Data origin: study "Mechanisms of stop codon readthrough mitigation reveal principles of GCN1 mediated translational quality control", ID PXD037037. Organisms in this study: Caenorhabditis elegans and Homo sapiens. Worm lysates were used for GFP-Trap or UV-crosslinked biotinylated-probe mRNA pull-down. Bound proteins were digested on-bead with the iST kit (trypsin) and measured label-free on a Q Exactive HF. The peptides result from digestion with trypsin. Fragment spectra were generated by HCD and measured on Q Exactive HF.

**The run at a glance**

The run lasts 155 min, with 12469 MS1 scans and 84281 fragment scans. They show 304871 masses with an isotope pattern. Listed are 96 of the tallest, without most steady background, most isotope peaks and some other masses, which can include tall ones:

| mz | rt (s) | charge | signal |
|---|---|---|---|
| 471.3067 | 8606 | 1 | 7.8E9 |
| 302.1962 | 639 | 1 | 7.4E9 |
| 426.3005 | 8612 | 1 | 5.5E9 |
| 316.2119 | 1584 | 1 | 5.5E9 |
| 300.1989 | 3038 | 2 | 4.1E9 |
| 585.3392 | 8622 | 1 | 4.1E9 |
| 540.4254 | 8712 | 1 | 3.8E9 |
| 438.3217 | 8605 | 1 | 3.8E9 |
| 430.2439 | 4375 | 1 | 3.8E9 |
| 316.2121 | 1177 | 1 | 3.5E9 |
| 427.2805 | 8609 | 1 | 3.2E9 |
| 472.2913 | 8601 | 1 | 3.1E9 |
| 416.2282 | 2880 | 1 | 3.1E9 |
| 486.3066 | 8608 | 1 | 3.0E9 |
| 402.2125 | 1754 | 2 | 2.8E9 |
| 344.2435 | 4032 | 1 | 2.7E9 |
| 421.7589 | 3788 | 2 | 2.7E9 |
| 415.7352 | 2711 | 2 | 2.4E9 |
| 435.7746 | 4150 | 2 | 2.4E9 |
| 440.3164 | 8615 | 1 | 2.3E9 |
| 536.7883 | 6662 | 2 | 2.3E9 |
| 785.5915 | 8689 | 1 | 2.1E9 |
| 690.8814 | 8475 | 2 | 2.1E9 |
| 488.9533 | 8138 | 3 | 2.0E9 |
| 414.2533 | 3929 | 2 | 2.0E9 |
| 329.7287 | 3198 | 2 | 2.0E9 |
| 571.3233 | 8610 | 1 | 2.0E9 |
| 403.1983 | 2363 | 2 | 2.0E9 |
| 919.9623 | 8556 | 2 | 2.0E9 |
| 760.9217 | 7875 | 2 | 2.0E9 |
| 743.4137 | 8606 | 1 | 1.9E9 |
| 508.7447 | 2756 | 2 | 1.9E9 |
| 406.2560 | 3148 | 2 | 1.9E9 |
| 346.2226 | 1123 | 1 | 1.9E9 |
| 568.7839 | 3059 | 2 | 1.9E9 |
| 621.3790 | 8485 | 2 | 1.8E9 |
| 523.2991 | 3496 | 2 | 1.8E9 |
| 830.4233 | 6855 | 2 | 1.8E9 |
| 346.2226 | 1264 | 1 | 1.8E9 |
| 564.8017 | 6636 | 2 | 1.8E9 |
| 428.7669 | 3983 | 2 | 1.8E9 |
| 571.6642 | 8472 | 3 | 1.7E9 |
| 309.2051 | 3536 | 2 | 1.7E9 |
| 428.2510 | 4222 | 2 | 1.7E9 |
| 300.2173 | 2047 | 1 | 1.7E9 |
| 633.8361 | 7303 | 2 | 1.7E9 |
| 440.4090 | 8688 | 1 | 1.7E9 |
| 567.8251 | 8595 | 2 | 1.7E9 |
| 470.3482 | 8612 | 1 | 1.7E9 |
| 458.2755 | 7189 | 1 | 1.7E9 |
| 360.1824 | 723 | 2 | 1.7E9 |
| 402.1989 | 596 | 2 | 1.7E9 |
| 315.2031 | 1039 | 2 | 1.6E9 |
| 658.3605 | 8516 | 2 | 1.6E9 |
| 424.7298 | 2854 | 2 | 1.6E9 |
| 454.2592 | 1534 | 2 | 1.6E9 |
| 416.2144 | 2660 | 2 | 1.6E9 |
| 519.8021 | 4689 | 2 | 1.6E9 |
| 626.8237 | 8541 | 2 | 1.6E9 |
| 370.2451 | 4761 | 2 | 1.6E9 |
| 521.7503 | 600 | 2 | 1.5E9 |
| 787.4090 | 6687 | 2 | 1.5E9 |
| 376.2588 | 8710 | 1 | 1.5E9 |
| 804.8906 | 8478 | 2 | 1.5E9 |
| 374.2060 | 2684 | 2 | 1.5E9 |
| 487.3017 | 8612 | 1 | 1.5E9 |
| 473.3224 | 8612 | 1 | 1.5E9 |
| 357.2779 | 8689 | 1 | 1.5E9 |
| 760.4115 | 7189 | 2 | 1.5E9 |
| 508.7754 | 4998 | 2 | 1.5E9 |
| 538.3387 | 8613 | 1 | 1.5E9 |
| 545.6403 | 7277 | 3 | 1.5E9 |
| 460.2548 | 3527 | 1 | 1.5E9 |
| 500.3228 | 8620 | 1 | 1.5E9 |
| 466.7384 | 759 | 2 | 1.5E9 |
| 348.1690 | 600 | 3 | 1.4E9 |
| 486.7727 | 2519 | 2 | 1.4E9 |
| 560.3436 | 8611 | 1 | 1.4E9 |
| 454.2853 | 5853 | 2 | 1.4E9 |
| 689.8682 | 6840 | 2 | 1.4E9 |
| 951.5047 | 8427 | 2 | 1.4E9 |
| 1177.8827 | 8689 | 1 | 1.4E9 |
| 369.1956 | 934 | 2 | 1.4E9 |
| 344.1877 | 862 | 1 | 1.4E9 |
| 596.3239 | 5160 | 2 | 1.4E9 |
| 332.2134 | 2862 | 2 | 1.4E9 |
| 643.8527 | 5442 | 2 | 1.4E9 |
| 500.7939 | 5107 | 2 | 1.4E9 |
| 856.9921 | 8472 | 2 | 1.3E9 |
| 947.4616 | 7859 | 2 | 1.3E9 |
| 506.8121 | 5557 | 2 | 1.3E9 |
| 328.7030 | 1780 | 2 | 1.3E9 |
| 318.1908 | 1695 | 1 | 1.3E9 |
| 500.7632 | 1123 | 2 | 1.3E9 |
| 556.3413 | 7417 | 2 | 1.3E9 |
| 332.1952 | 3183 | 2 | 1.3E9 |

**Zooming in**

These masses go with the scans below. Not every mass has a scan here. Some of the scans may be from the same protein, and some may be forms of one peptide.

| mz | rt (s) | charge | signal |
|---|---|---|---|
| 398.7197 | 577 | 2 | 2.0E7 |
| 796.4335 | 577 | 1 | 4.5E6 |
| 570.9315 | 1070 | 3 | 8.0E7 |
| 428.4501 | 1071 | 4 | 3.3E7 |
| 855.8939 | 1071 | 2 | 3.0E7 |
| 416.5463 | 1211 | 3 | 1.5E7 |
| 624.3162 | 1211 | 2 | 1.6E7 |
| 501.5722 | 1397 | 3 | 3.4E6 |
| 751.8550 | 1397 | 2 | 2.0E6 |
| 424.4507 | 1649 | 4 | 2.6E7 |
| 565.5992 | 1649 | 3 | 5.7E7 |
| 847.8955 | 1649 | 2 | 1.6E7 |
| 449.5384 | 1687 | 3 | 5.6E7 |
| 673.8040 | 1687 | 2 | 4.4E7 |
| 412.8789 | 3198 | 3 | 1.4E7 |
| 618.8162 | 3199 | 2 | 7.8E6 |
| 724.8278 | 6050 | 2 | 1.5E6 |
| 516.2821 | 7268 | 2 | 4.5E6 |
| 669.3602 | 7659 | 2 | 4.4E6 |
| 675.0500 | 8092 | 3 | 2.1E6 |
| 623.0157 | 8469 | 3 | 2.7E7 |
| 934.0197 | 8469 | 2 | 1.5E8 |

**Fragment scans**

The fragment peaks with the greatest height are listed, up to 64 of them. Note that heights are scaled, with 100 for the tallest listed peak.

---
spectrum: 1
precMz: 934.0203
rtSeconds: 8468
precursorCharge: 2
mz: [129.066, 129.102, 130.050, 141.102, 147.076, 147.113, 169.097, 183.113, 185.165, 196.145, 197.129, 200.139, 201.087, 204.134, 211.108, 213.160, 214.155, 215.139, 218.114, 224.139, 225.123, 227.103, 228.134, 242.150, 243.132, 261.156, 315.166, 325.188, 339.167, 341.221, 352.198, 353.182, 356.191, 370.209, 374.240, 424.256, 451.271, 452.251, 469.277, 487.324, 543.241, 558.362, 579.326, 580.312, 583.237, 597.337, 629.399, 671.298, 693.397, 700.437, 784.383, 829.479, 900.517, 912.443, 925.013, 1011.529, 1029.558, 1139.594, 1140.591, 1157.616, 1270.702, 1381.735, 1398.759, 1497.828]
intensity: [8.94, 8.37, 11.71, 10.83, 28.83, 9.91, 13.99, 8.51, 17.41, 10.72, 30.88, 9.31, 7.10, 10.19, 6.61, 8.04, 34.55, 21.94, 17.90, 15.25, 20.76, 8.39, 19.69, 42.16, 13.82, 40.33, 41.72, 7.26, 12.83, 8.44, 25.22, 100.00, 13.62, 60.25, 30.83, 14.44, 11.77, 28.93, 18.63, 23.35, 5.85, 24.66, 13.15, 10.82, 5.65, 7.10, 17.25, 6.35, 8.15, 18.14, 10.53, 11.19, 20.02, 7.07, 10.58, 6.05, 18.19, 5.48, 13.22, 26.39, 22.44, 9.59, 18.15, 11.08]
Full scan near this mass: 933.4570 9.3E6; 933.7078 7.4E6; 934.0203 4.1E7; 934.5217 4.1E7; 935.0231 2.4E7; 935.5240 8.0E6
Possible peptides: {"QLQVQIQEAEAAALLGGK": "very strong"}
Source protein: Paramyosin (unc-15, P10567)
Fragment assignments: 147.113 y1+, 204.134 y2+, 261.156 y3+, 374.240 y4+, 487.324 y5+, 558.362 y6+, 629.399 y7+, 700.437 y8+, 829.479 y9+, 900.517 y10+, 1029.558 y11+, 1157.616 y12+, 1270.702 y13+, 1398.759 y14+, 1497.828 y15+, 242.150 b2+, 370.209 b3+, 469.277 b4+, 597.337 b5+, 129.102 y1-H2O+, 1140.591 y12-NH3+, 1381.735 y14-NH3+, 224.139 b2-H2O+, 225.123 b2-NH3+, 352.198 b3-H2O+, 353.182 b3-NH3+, 451.271 b4-H2O+, 452.251 b4-NH3+, 579.326 b5-H2O+, 580.312 b5-NH3+, 693.397 b6-NH3+, 214.155 a2+, 925.013 prec-H2O++, 200.139 int. QV-CO, 201.087 int. EA, 228.134 int. QV, 341.221 int. LQV, 356.191 int. QVQ

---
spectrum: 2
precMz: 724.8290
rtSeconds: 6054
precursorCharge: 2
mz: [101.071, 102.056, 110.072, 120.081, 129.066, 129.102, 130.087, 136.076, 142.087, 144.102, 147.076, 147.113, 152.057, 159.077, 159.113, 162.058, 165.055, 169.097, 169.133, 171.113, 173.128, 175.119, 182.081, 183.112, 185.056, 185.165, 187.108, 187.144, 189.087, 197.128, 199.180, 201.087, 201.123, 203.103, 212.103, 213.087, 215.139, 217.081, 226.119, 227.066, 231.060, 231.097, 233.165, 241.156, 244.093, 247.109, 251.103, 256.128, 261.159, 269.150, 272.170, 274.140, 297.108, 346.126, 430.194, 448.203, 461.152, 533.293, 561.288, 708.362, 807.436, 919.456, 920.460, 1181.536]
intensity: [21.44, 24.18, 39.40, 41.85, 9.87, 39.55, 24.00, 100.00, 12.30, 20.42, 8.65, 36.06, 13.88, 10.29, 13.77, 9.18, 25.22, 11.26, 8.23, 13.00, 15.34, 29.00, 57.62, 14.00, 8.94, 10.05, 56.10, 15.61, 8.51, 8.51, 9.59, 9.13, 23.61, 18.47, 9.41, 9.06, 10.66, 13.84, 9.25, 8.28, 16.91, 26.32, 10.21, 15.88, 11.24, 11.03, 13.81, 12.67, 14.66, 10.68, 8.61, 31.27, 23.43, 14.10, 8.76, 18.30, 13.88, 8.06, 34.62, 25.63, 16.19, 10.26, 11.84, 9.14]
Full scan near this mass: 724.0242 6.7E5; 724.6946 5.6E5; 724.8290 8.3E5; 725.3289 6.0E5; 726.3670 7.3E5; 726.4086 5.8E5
Possible peptides: {"SSSK(+58.01)IFVTEDDY": "moderate"}
Source protein: Paramyosin (unc-15, P10567), if the peptide is right
Fragment assignments: 182.081 y1+, 297.108 y2+, 448.203 b4+, 561.288 b5+, 708.362 b6+, 244.093 b3-H2O+, 430.194 b4-H2O+, 147.076 a2+, 533.293 a5+, 346.126 int. TED, 461.152 int. TEDD, 102.056 Imm-E, 120.081 Imm-F, 136.076 Imm-Y

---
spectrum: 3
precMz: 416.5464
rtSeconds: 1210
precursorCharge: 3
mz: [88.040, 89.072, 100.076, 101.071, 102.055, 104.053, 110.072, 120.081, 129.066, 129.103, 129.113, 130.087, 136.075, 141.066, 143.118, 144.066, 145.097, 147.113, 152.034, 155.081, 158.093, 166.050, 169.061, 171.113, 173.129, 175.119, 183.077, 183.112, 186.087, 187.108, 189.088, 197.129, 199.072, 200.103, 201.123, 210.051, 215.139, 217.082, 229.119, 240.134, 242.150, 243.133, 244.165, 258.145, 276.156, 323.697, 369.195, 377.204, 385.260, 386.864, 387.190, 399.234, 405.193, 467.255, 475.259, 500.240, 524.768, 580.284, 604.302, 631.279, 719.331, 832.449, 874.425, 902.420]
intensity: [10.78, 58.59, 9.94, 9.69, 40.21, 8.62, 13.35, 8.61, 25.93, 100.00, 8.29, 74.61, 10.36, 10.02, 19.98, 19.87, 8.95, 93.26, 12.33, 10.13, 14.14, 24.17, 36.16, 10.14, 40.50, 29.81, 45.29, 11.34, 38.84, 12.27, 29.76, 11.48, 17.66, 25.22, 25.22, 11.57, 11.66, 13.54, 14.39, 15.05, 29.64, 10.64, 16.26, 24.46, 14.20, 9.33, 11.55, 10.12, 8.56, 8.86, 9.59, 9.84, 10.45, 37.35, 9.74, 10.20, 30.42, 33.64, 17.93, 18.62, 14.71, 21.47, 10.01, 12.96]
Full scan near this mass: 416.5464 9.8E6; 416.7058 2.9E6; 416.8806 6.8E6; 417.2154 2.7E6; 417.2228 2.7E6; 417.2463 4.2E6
Possible peptides: {"AQDTADRLTEK": "very strong"}
Source protein: Paramyosin (unc-15, P10567)
Fragment assignments: 147.113 y1+, 276.156 y2+, 377.204 y3+, 323.697 y5++, 832.449 y7+, 467.255 y8++, 524.768 y9++, 200.103 b2+, 129.103 y1-H2O+, 130.087 y1-NH3+, 258.145 y2-H2O+, 580.284 y10-NH3++, 183.077 b2-NH3+, 88.040 Imm-D, 101.071 Imm-Q, 102.055 Imm-E, 129.113 Imm-R

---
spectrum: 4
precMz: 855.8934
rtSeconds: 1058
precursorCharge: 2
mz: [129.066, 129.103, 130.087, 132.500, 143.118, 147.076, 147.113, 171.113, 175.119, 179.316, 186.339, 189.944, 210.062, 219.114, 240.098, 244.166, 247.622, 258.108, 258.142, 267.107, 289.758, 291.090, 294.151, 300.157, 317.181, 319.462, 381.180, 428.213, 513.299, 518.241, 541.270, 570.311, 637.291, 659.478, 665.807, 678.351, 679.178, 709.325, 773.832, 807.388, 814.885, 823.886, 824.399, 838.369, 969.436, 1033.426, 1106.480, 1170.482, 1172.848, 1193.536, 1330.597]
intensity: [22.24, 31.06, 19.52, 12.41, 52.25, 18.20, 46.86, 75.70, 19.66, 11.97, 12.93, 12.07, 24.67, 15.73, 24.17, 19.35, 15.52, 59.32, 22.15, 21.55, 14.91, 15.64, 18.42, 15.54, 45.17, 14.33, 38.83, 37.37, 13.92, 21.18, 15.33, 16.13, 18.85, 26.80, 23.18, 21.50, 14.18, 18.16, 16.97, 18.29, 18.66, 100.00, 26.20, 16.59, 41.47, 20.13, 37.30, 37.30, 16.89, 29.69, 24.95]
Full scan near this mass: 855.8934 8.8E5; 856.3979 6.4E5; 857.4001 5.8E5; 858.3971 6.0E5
Possible peptides: {"AVEQLHEEQEHSM(+15.99)K": "very strong"}
Source protein: Paramyosin (unc-15, P10567)
Fragment assignments: 147.113 y1+, 294.151 y2+, 381.180 y3+, 518.241 y4+, 1033.426 y8+, 1170.482 y9+, 171.113 b2+, 300.157 b3+, 428.213 b4+, 678.351 b6+, 807.388 b7+, 1193.536 b10+, 1330.597 b11+, 665.807 b11++, 709.325 b12++, 129.103 y1-H2O+, 130.087 y1-NH3+, 317.181 y3-CH4SO+, 1106.480 y9-CH4SO+, 773.832 b13-H2O++, 143.118 a2+, 823.886 prec-CH4SO++, 240.098 int. EQ-H2O, 258.108 int. EQ, 267.107 int. HE

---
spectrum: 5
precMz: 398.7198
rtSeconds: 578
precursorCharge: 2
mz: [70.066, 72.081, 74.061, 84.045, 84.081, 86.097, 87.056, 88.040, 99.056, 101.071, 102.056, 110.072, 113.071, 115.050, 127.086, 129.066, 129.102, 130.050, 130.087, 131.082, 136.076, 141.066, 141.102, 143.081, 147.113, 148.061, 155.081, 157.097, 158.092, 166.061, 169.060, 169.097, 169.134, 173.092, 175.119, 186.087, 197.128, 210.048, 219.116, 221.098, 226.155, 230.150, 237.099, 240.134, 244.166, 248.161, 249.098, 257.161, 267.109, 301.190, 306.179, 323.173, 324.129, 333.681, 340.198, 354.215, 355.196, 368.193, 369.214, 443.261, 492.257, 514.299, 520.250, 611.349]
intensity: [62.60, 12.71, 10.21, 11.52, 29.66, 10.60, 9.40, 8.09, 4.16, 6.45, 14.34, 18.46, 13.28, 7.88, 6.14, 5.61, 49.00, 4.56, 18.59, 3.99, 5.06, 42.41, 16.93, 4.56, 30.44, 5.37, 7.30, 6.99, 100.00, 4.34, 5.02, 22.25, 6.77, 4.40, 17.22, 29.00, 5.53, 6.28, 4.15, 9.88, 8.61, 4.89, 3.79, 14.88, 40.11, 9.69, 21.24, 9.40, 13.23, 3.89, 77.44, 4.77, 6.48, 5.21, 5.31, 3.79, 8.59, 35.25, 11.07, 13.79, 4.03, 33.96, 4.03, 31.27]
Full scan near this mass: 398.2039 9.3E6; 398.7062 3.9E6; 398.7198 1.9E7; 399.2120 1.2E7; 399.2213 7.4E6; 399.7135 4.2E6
Possible peptides: {"NAPAAQPK": "very strong"}
Source protein: Serine/threonine-protein phosphatase PP1-beta (gsp-2, P48727)
Fragment assignments: 147.113 y1+, 244.166 y2+, 443.261 y4+, 514.299 y5+, 611.349 y6+, 306.179 y6++, 186.087 b2+, 129.102 y1-H2O+, 130.087 y1-NH3+, 226.155 y2-H2O+, 354.215 y3-H2O+, 355.196 y3-NH3+, 169.060 b2-NH3+, 87.056 a1+, 158.092 a2+, 141.102 int. AP-CO, 143.081 int. AA, 169.097 int. AP, 240.134 int. APA, 368.193 int. PAAQ, 70.066 Imm-P, 84.045 Imm-Q-NH3, 84.081 Imm-K-NH3, 101.071 Imm-Q

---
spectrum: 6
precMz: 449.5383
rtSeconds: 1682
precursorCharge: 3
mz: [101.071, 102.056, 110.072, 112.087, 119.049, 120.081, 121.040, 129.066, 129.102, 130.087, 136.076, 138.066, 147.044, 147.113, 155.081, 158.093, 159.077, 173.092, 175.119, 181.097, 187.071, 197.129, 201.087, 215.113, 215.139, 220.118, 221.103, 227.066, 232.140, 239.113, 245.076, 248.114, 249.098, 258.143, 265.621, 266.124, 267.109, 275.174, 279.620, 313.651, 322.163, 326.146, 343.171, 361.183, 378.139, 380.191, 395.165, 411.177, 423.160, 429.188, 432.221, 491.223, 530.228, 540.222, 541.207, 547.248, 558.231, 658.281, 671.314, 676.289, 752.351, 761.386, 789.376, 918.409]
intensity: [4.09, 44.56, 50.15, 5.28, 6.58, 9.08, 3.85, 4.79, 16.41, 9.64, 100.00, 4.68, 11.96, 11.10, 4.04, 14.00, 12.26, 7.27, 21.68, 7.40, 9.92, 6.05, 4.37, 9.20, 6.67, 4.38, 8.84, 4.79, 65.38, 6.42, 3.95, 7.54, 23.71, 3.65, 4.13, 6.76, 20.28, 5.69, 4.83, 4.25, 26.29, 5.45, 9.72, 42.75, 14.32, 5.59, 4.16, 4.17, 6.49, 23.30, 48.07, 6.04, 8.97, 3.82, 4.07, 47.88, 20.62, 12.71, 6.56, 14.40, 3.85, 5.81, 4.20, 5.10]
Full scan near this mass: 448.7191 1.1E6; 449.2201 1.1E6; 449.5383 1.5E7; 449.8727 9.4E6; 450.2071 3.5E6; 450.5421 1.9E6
Possible peptides: {"YQHELEDAEGR": "very strong"}
Source protein: Paramyosin (unc-15, P10567)
Fragment assignments: 175.119 y1+, 232.140 y2+, 361.183 y3+, 181.097 y3++, 432.221 y4+, 547.248 y5+, 676.289 y6+, 789.376 y7+, 918.409 y8+, 429.188 b3+, 558.231 b4+, 279.620 b4++, 671.314 b5+, 158.093 y1-NH3+, 215.113 y2-NH3+, 343.171 y3-H2O+, 658.281 y6-H2O+, 411.177 b3-H2O+, 540.222 b4-H2O+, 541.207 b4-NH3+, 159.077 int. DA-CO, 173.092 int. AE-CO, 187.071 int. DA, 201.087 int. AE, 227.066 int. ED-H2O, 239.113 int. HE-CO, 245.076 int. ED, 249.098 int. HE-H2O, 266.124 int. QH, 267.109 int. HE, 380.191 int. HEL, 395.165 int. QHE, 101.071 Imm-Q, 102.056 Imm-E, 110.072 Imm-H, 112.087 Imm-R-NH3, 136.076 Imm-Y

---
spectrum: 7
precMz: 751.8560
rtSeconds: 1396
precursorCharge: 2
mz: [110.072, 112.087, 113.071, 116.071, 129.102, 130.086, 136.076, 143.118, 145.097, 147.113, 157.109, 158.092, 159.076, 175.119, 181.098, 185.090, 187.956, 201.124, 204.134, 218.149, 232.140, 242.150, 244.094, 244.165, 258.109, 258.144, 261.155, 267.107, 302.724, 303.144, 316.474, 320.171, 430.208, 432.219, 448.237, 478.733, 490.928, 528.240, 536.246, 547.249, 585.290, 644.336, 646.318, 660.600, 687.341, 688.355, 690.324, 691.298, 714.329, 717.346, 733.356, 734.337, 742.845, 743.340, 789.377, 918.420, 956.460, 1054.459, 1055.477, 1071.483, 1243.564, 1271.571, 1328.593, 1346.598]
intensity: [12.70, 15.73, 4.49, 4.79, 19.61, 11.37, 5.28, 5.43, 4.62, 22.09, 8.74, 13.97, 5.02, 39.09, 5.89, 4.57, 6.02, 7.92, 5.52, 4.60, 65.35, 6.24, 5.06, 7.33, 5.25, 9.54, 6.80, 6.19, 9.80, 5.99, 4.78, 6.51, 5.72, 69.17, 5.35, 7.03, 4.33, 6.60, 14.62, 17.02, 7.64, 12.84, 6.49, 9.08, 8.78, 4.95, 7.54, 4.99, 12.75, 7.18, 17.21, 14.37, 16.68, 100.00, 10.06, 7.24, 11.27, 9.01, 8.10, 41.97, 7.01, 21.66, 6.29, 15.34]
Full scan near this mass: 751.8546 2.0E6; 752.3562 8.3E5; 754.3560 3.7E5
Relative to scan 6, this peptide measures about 156.10 Da heavier. Shared peaks include that scan's y1+, y2+, y4+, y5+, y7+ and y8+. Moved by the same mass: scan 6's b3+ to 585.290 (b4+ here), b4+ to 714.329 (b5+ here).
Possible peptides: {"RYQHELEDAEGR": "very strong"}
Source protein: Paramyosin (unc-15, P10567)
Fragment assignments: 175.119 y1+, 232.140 y2+, 432.219 y4+, 547.249 y5+, 789.377 y7+, 918.420 y8+, 1055.477 y9+, 528.240 y9++, 1346.598 y11+, 320.171 b2+, 448.237 b3+, 585.290 b4+, 714.329 b5+, 956.460 b7+, 478.733 b7++, 1071.483 b8+, 536.246 b8++, 1271.571 b10+, 1328.593 b11+, 157.109 y1-H2O+, 158.092 y1-NH3+, 303.144 b2-NH3+, 1054.459 b8-NH3+, 1243.564 a10+, 742.845 prec-H2O++, 743.340 prec-NH3++, 258.109 int. AEG, 267.107 int. HE, 110.072 Imm-H, 112.087 Imm-R-NH3, 136.076 Imm-Y

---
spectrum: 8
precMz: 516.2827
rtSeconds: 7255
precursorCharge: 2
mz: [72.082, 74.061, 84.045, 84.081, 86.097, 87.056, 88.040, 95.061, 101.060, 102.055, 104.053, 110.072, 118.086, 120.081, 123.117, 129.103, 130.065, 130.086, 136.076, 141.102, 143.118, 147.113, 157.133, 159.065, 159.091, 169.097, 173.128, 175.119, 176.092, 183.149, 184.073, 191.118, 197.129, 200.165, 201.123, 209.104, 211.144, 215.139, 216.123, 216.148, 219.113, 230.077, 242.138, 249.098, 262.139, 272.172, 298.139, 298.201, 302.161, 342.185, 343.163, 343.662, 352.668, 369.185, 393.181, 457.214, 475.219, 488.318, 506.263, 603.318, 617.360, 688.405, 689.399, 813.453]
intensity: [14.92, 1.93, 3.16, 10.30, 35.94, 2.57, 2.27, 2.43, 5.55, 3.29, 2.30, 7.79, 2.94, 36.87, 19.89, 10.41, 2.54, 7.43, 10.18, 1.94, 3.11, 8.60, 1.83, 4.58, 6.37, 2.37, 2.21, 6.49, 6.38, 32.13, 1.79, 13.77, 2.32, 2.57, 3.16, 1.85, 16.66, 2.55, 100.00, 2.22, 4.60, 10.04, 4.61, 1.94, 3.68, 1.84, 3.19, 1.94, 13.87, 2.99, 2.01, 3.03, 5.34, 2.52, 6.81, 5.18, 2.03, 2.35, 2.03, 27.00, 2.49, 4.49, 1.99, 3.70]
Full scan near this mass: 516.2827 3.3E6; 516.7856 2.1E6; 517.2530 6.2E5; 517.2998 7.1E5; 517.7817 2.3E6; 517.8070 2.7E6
Possible peptides: {"FAPIPLMDK": "very strong"}
Source protein: 3-hydroxyacyl-CoA dehydrogenase (hacd-1, O44608)
Fragment assignments: 147.113 y1+, 262.139 y2+, 393.181 y3+, 506.263 y4+, 603.318 y5+, 302.161 y5++, 813.453 y7+, 219.113 b2+, 129.103 y1-H2O+, 130.086 y1-NH3+, 191.118 a2+, 342.185 int. PLM, 457.214 int. PLMD, 84.081 Imm-K-NH3, 86.097 Imm-L/I, 88.040 Imm-D, 104.053 Imm-M, 120.081 Imm-F

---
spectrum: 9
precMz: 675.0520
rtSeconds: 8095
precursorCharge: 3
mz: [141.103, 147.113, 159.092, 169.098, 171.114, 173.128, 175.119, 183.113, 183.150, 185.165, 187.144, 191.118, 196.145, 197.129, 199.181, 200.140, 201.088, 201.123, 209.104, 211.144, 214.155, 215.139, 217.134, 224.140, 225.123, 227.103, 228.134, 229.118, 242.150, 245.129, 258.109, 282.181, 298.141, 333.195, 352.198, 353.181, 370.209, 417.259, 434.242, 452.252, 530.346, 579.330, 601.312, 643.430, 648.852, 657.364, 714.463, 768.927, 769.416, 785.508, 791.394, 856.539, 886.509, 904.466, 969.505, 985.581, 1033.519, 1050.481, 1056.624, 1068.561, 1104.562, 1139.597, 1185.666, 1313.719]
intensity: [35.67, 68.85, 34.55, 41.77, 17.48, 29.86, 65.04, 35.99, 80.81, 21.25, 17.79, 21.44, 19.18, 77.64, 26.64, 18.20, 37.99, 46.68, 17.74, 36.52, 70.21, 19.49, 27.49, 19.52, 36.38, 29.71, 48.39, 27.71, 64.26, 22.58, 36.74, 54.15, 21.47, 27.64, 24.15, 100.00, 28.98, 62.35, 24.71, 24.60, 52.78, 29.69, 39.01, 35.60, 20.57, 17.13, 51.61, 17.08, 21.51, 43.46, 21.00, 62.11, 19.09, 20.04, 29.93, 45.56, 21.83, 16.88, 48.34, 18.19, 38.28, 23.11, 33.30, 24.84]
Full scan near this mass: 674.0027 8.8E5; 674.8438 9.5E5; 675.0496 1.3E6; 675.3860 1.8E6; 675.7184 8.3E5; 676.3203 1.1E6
Compared with scan 1, this peptide measures about 156.11 Da heavier. Shared peaks include that scan's b2+ and b3+. Moved by the same mass: that scan's y3+ to 417.259 (y4+ here), y4+ to 530.346 (y5+ here), y5+ to 643.430 (y6+ here), y6+ to 714.463 (y7+ here), y7+ to 785.508 (y8+ here).
Possible peptides: {"QLQVQIQEAEAAALLGGKR": "very strong"}
Source protein: Paramyosin (unc-15, P10567)
Fragment assignments: 175.119 y1+, 417.259 y4+, 530.346 y5+, 643.430 y6+, 714.463 y7+, 785.508 y8+, 856.539 y9+, 985.581 y10+, 1056.624 y11+, 1185.666 y12+, 1313.719 y13+, 657.364 y13++, 242.150 b2+, 370.209 b3+, 648.852 y13-NH3++, 768.927 y15-H2O++, 769.416 y15-NH3++, 224.140 b2-H2O+, 225.123 b2-NH3+, 352.198 b3-H2O+, 353.181 b3-NH3+, 452.252 b4-NH3+, 579.330 b5-H2O+, 214.155 a2+, 171.114 int. LG, 200.140 int. QV-CO, 201.088 int. EA, 228.134 int. QV, 258.109 int. QE

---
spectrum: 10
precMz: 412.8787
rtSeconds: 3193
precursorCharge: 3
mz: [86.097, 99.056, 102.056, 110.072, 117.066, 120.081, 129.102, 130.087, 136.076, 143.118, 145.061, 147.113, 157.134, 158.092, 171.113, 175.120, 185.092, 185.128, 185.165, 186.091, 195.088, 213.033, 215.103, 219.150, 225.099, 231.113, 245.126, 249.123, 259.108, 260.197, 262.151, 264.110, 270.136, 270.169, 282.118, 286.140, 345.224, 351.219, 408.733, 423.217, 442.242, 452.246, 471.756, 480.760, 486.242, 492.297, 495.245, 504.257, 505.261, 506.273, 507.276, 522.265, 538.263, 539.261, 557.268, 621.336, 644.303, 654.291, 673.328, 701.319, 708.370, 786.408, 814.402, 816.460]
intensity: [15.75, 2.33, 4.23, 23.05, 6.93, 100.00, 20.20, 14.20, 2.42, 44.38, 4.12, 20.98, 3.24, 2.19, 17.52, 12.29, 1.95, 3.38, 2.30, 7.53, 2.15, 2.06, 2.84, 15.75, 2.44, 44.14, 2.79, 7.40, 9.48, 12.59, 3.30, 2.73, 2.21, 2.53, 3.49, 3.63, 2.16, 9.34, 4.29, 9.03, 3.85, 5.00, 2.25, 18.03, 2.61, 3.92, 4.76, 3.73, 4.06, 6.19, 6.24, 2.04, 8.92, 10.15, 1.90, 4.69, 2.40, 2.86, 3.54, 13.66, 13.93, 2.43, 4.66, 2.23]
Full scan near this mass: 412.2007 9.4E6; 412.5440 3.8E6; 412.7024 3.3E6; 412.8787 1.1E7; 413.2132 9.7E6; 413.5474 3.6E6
Possible peptides: {"EFGSDGRVELK": "very strong"}
Source protein: RNA-binding protein FUS (fust-1, Q18265)
Fragment assignments: 147.113 y1+, 260.197 y2+, 351.219 y6++, 816.460 y7+, 408.733 y7++, 452.246 y8++, 480.760 y9++, 129.102 y1-H2O+, 130.087 y1-NH3+, 471.756 y9-H2O++, 259.108 b2-H2O+, 102.056 a1+, 249.123 a2+, 442.242 int. GRVE, 86.097 Imm-L/I, 120.081 Imm-F

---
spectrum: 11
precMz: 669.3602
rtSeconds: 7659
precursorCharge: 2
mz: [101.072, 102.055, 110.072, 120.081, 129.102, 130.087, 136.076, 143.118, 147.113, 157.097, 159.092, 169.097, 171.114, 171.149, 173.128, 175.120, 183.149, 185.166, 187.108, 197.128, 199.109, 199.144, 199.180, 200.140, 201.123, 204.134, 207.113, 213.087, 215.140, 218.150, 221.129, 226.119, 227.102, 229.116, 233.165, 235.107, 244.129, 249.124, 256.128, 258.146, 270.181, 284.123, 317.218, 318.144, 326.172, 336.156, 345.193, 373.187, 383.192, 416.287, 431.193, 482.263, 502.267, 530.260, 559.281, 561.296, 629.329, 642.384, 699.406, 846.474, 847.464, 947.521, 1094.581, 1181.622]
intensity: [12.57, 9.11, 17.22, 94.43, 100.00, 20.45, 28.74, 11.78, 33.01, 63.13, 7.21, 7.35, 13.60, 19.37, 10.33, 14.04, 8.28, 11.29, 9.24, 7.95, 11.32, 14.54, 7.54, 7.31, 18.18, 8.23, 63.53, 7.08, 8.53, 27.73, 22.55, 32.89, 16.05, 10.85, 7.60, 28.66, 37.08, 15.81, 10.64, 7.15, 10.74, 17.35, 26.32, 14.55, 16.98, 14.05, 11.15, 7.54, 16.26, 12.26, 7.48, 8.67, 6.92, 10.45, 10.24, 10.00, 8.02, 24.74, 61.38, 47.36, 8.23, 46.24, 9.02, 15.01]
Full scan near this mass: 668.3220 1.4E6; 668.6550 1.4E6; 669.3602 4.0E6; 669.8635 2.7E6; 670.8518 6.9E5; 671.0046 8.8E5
Possible peptides: {"GVSFTFGPEVVAK": "very strong"}
Source protein: Serine/threonine-protein phosphatase PP1-beta (gsp-2, P48727)
Fragment assignments: 147.113 y1+, 218.150 y2+, 317.218 y3+, 416.287 y4+, 642.384 y6+, 699.406 y7+, 846.474 y8+, 947.521 y9+, 1094.581 y10+, 1181.622 y11+, 157.097 b2+, 244.129 b3+, 130.087 y1-NH3+, 200.140 y2-H2O+, 201.123 y2-NH3+, 226.119 b3-H2O+, 373.187 b4-H2O+, 129.102 a2+, 143.118 int. VA-CO, 169.097 int. VS-H2O, 171.114 int. VA, 171.149 int. VV-CO, 187.108 int. VS, 199.109 int. PE-CO, 199.144 int. VV, 207.113 int. SF-CO, 221.129 int. FT-CO, 227.102 int. PE, 229.116 int. EV, 235.107 int. SF, 249.124 int. FT, 270.181 int. VVA, 284.123 int. GPE, 318.144 int. SFT-H2O, 326.172 int. PEV, 336.156 int. SFT, 383.192 int. GPEV, 431.193 int. FGPE, 102.055 Imm-E, 120.081 Imm-F

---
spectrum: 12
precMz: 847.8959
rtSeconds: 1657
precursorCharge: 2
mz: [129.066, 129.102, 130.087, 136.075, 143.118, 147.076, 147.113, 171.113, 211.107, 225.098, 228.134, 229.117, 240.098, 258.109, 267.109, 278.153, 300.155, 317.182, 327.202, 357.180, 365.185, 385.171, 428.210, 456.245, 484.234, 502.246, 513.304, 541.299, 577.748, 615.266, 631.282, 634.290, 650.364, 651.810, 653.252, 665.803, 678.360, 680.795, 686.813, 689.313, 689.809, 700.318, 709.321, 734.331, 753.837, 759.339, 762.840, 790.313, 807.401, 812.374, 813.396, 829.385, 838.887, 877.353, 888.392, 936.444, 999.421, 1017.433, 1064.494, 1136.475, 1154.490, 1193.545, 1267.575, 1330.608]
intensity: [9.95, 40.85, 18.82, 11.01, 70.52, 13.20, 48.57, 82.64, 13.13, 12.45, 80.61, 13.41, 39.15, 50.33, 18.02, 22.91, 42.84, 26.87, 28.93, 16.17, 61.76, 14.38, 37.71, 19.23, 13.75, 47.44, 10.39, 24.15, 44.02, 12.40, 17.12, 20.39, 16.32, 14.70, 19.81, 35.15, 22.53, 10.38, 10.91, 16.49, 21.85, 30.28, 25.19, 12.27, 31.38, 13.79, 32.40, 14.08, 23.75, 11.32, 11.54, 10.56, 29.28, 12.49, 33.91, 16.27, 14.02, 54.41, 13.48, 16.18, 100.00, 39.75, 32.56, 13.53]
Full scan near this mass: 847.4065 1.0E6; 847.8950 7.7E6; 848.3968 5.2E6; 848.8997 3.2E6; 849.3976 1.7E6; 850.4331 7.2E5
Relative to scan 4, the neutral mass is about 16.00 Da lighter. The peaks in common include that scan's b4+, b6+, b7+, b10+, b11+, b11++, b12++ and y1+. Moved by the same mass: scan 4's y2+ to 278.153, y3+ to 365.185, y4+ to 502.246, y8+ to 1017.433, y9+ to 1154.490.
Possible peptides: {"AVEQLHEEQEHSMK": "very strong"}
Source protein: Paramyosin (unc-15, P10567)
Fragment assignments: 147.113 y1+, 278.153 y2+, 365.185 y3+, 502.246 y4+, 631.282 y5+, 759.339 y6+, 888.392 y7+, 1017.433 y8+, 1154.490 y9+, 577.748 y9++, 1267.575 y10+, 634.290 y10++, 762.840 y12++, 812.374 y13++, 171.113 b2+, 300.155 b3+, 428.210 b4+, 541.299 b5+, 678.360 b6+, 807.401 b7+, 936.444 b8+, 1064.494 b9+, 1193.545 b10+, 1330.608 b11+, 665.803 b11++, 709.321 b12++, 129.102 y1-H2O+, 130.087 y1-NH3+, 484.234 y4-H2O+, 999.421 y8-H2O+, 1136.475 y9-H2O+, 689.313 y11-H2O++, 689.809 y11-NH3++, 753.837 y12-H2O++, 700.318 b12-H2O++, 143.118 a2+, 513.304 a5+, 650.364 a6+, 838.887 prec-H2O++, 211.107 int. VE-H2O, 225.098 int. HS, 229.117 int. VE, 240.098 int. EQ-H2O, 258.109 int. EQ, 267.109 int. HE, 357.180 int. VEQ

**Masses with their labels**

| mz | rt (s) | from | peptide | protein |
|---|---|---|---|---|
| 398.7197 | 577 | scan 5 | NAPAAQPK | gsp-2 |
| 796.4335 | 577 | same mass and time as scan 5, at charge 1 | NAPAAQPK | gsp-2 |
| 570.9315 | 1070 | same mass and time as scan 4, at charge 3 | AVEQLHEEQEHSM(+15.99)K | unc-15 |
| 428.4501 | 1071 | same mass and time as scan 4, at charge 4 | AVEQLHEEQEHSM(+15.99)K | unc-15 |
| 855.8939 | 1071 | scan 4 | AVEQLHEEQEHSM(+15.99)K | unc-15 |
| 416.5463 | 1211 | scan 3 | AQDTADRLTEK | unc-15 |
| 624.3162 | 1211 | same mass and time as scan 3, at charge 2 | AQDTADRLTEK | unc-15 |
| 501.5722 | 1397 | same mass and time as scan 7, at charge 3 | RYQHELEDAEGR | unc-15 |
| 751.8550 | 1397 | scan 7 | RYQHELEDAEGR | unc-15 |
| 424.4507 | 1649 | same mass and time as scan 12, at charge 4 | AVEQLHEEQEHSMK | unc-15 |
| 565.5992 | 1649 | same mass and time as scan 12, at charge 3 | AVEQLHEEQEHSMK | unc-15 |
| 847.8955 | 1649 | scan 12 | AVEQLHEEQEHSMK | unc-15 |
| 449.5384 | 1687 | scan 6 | YQHELEDAEGR | unc-15 |
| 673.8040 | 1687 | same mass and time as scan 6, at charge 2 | YQHELEDAEGR | unc-15 |
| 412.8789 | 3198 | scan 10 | EFGSDGRVELK | fust-1 |
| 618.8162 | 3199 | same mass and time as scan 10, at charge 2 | EFGSDGRVELK | fust-1 |
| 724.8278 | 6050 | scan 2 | SSSK(+58.01)IFVTEDDY (uncertain) | unc-15, if the peptide is right |
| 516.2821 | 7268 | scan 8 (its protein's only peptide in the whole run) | FAPIPLMDK | hacd-1 (rests on one peptide) |
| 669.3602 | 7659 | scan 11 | GVSFTFGPEVVAK | gsp-2 |
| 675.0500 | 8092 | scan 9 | QLQVQIQEAEAAALLGGKR | unc-15 |
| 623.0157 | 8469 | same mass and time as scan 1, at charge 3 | QLQVQIQEAEAAALLGGK | unc-15 |
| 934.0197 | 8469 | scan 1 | QLQVQIQEAEAAALLGGK | unc-15 |

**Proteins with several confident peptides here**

- Scans 1, 3, 4, 6, 7, 9 and 12: 6 peptides of Paramyosin (unc-15, P10567). These scans cover residues 693-706, 720-738, 792-802 and 826-837 of its 872 residues. Scan 2 may belong here too.
- Scans 5 and 11: 2 peptides of Serine/threonine-protein phosphatase PP1-beta (gsp-2, P48727). These scans cover residues 221-233 and 321-328 of its 333 residues.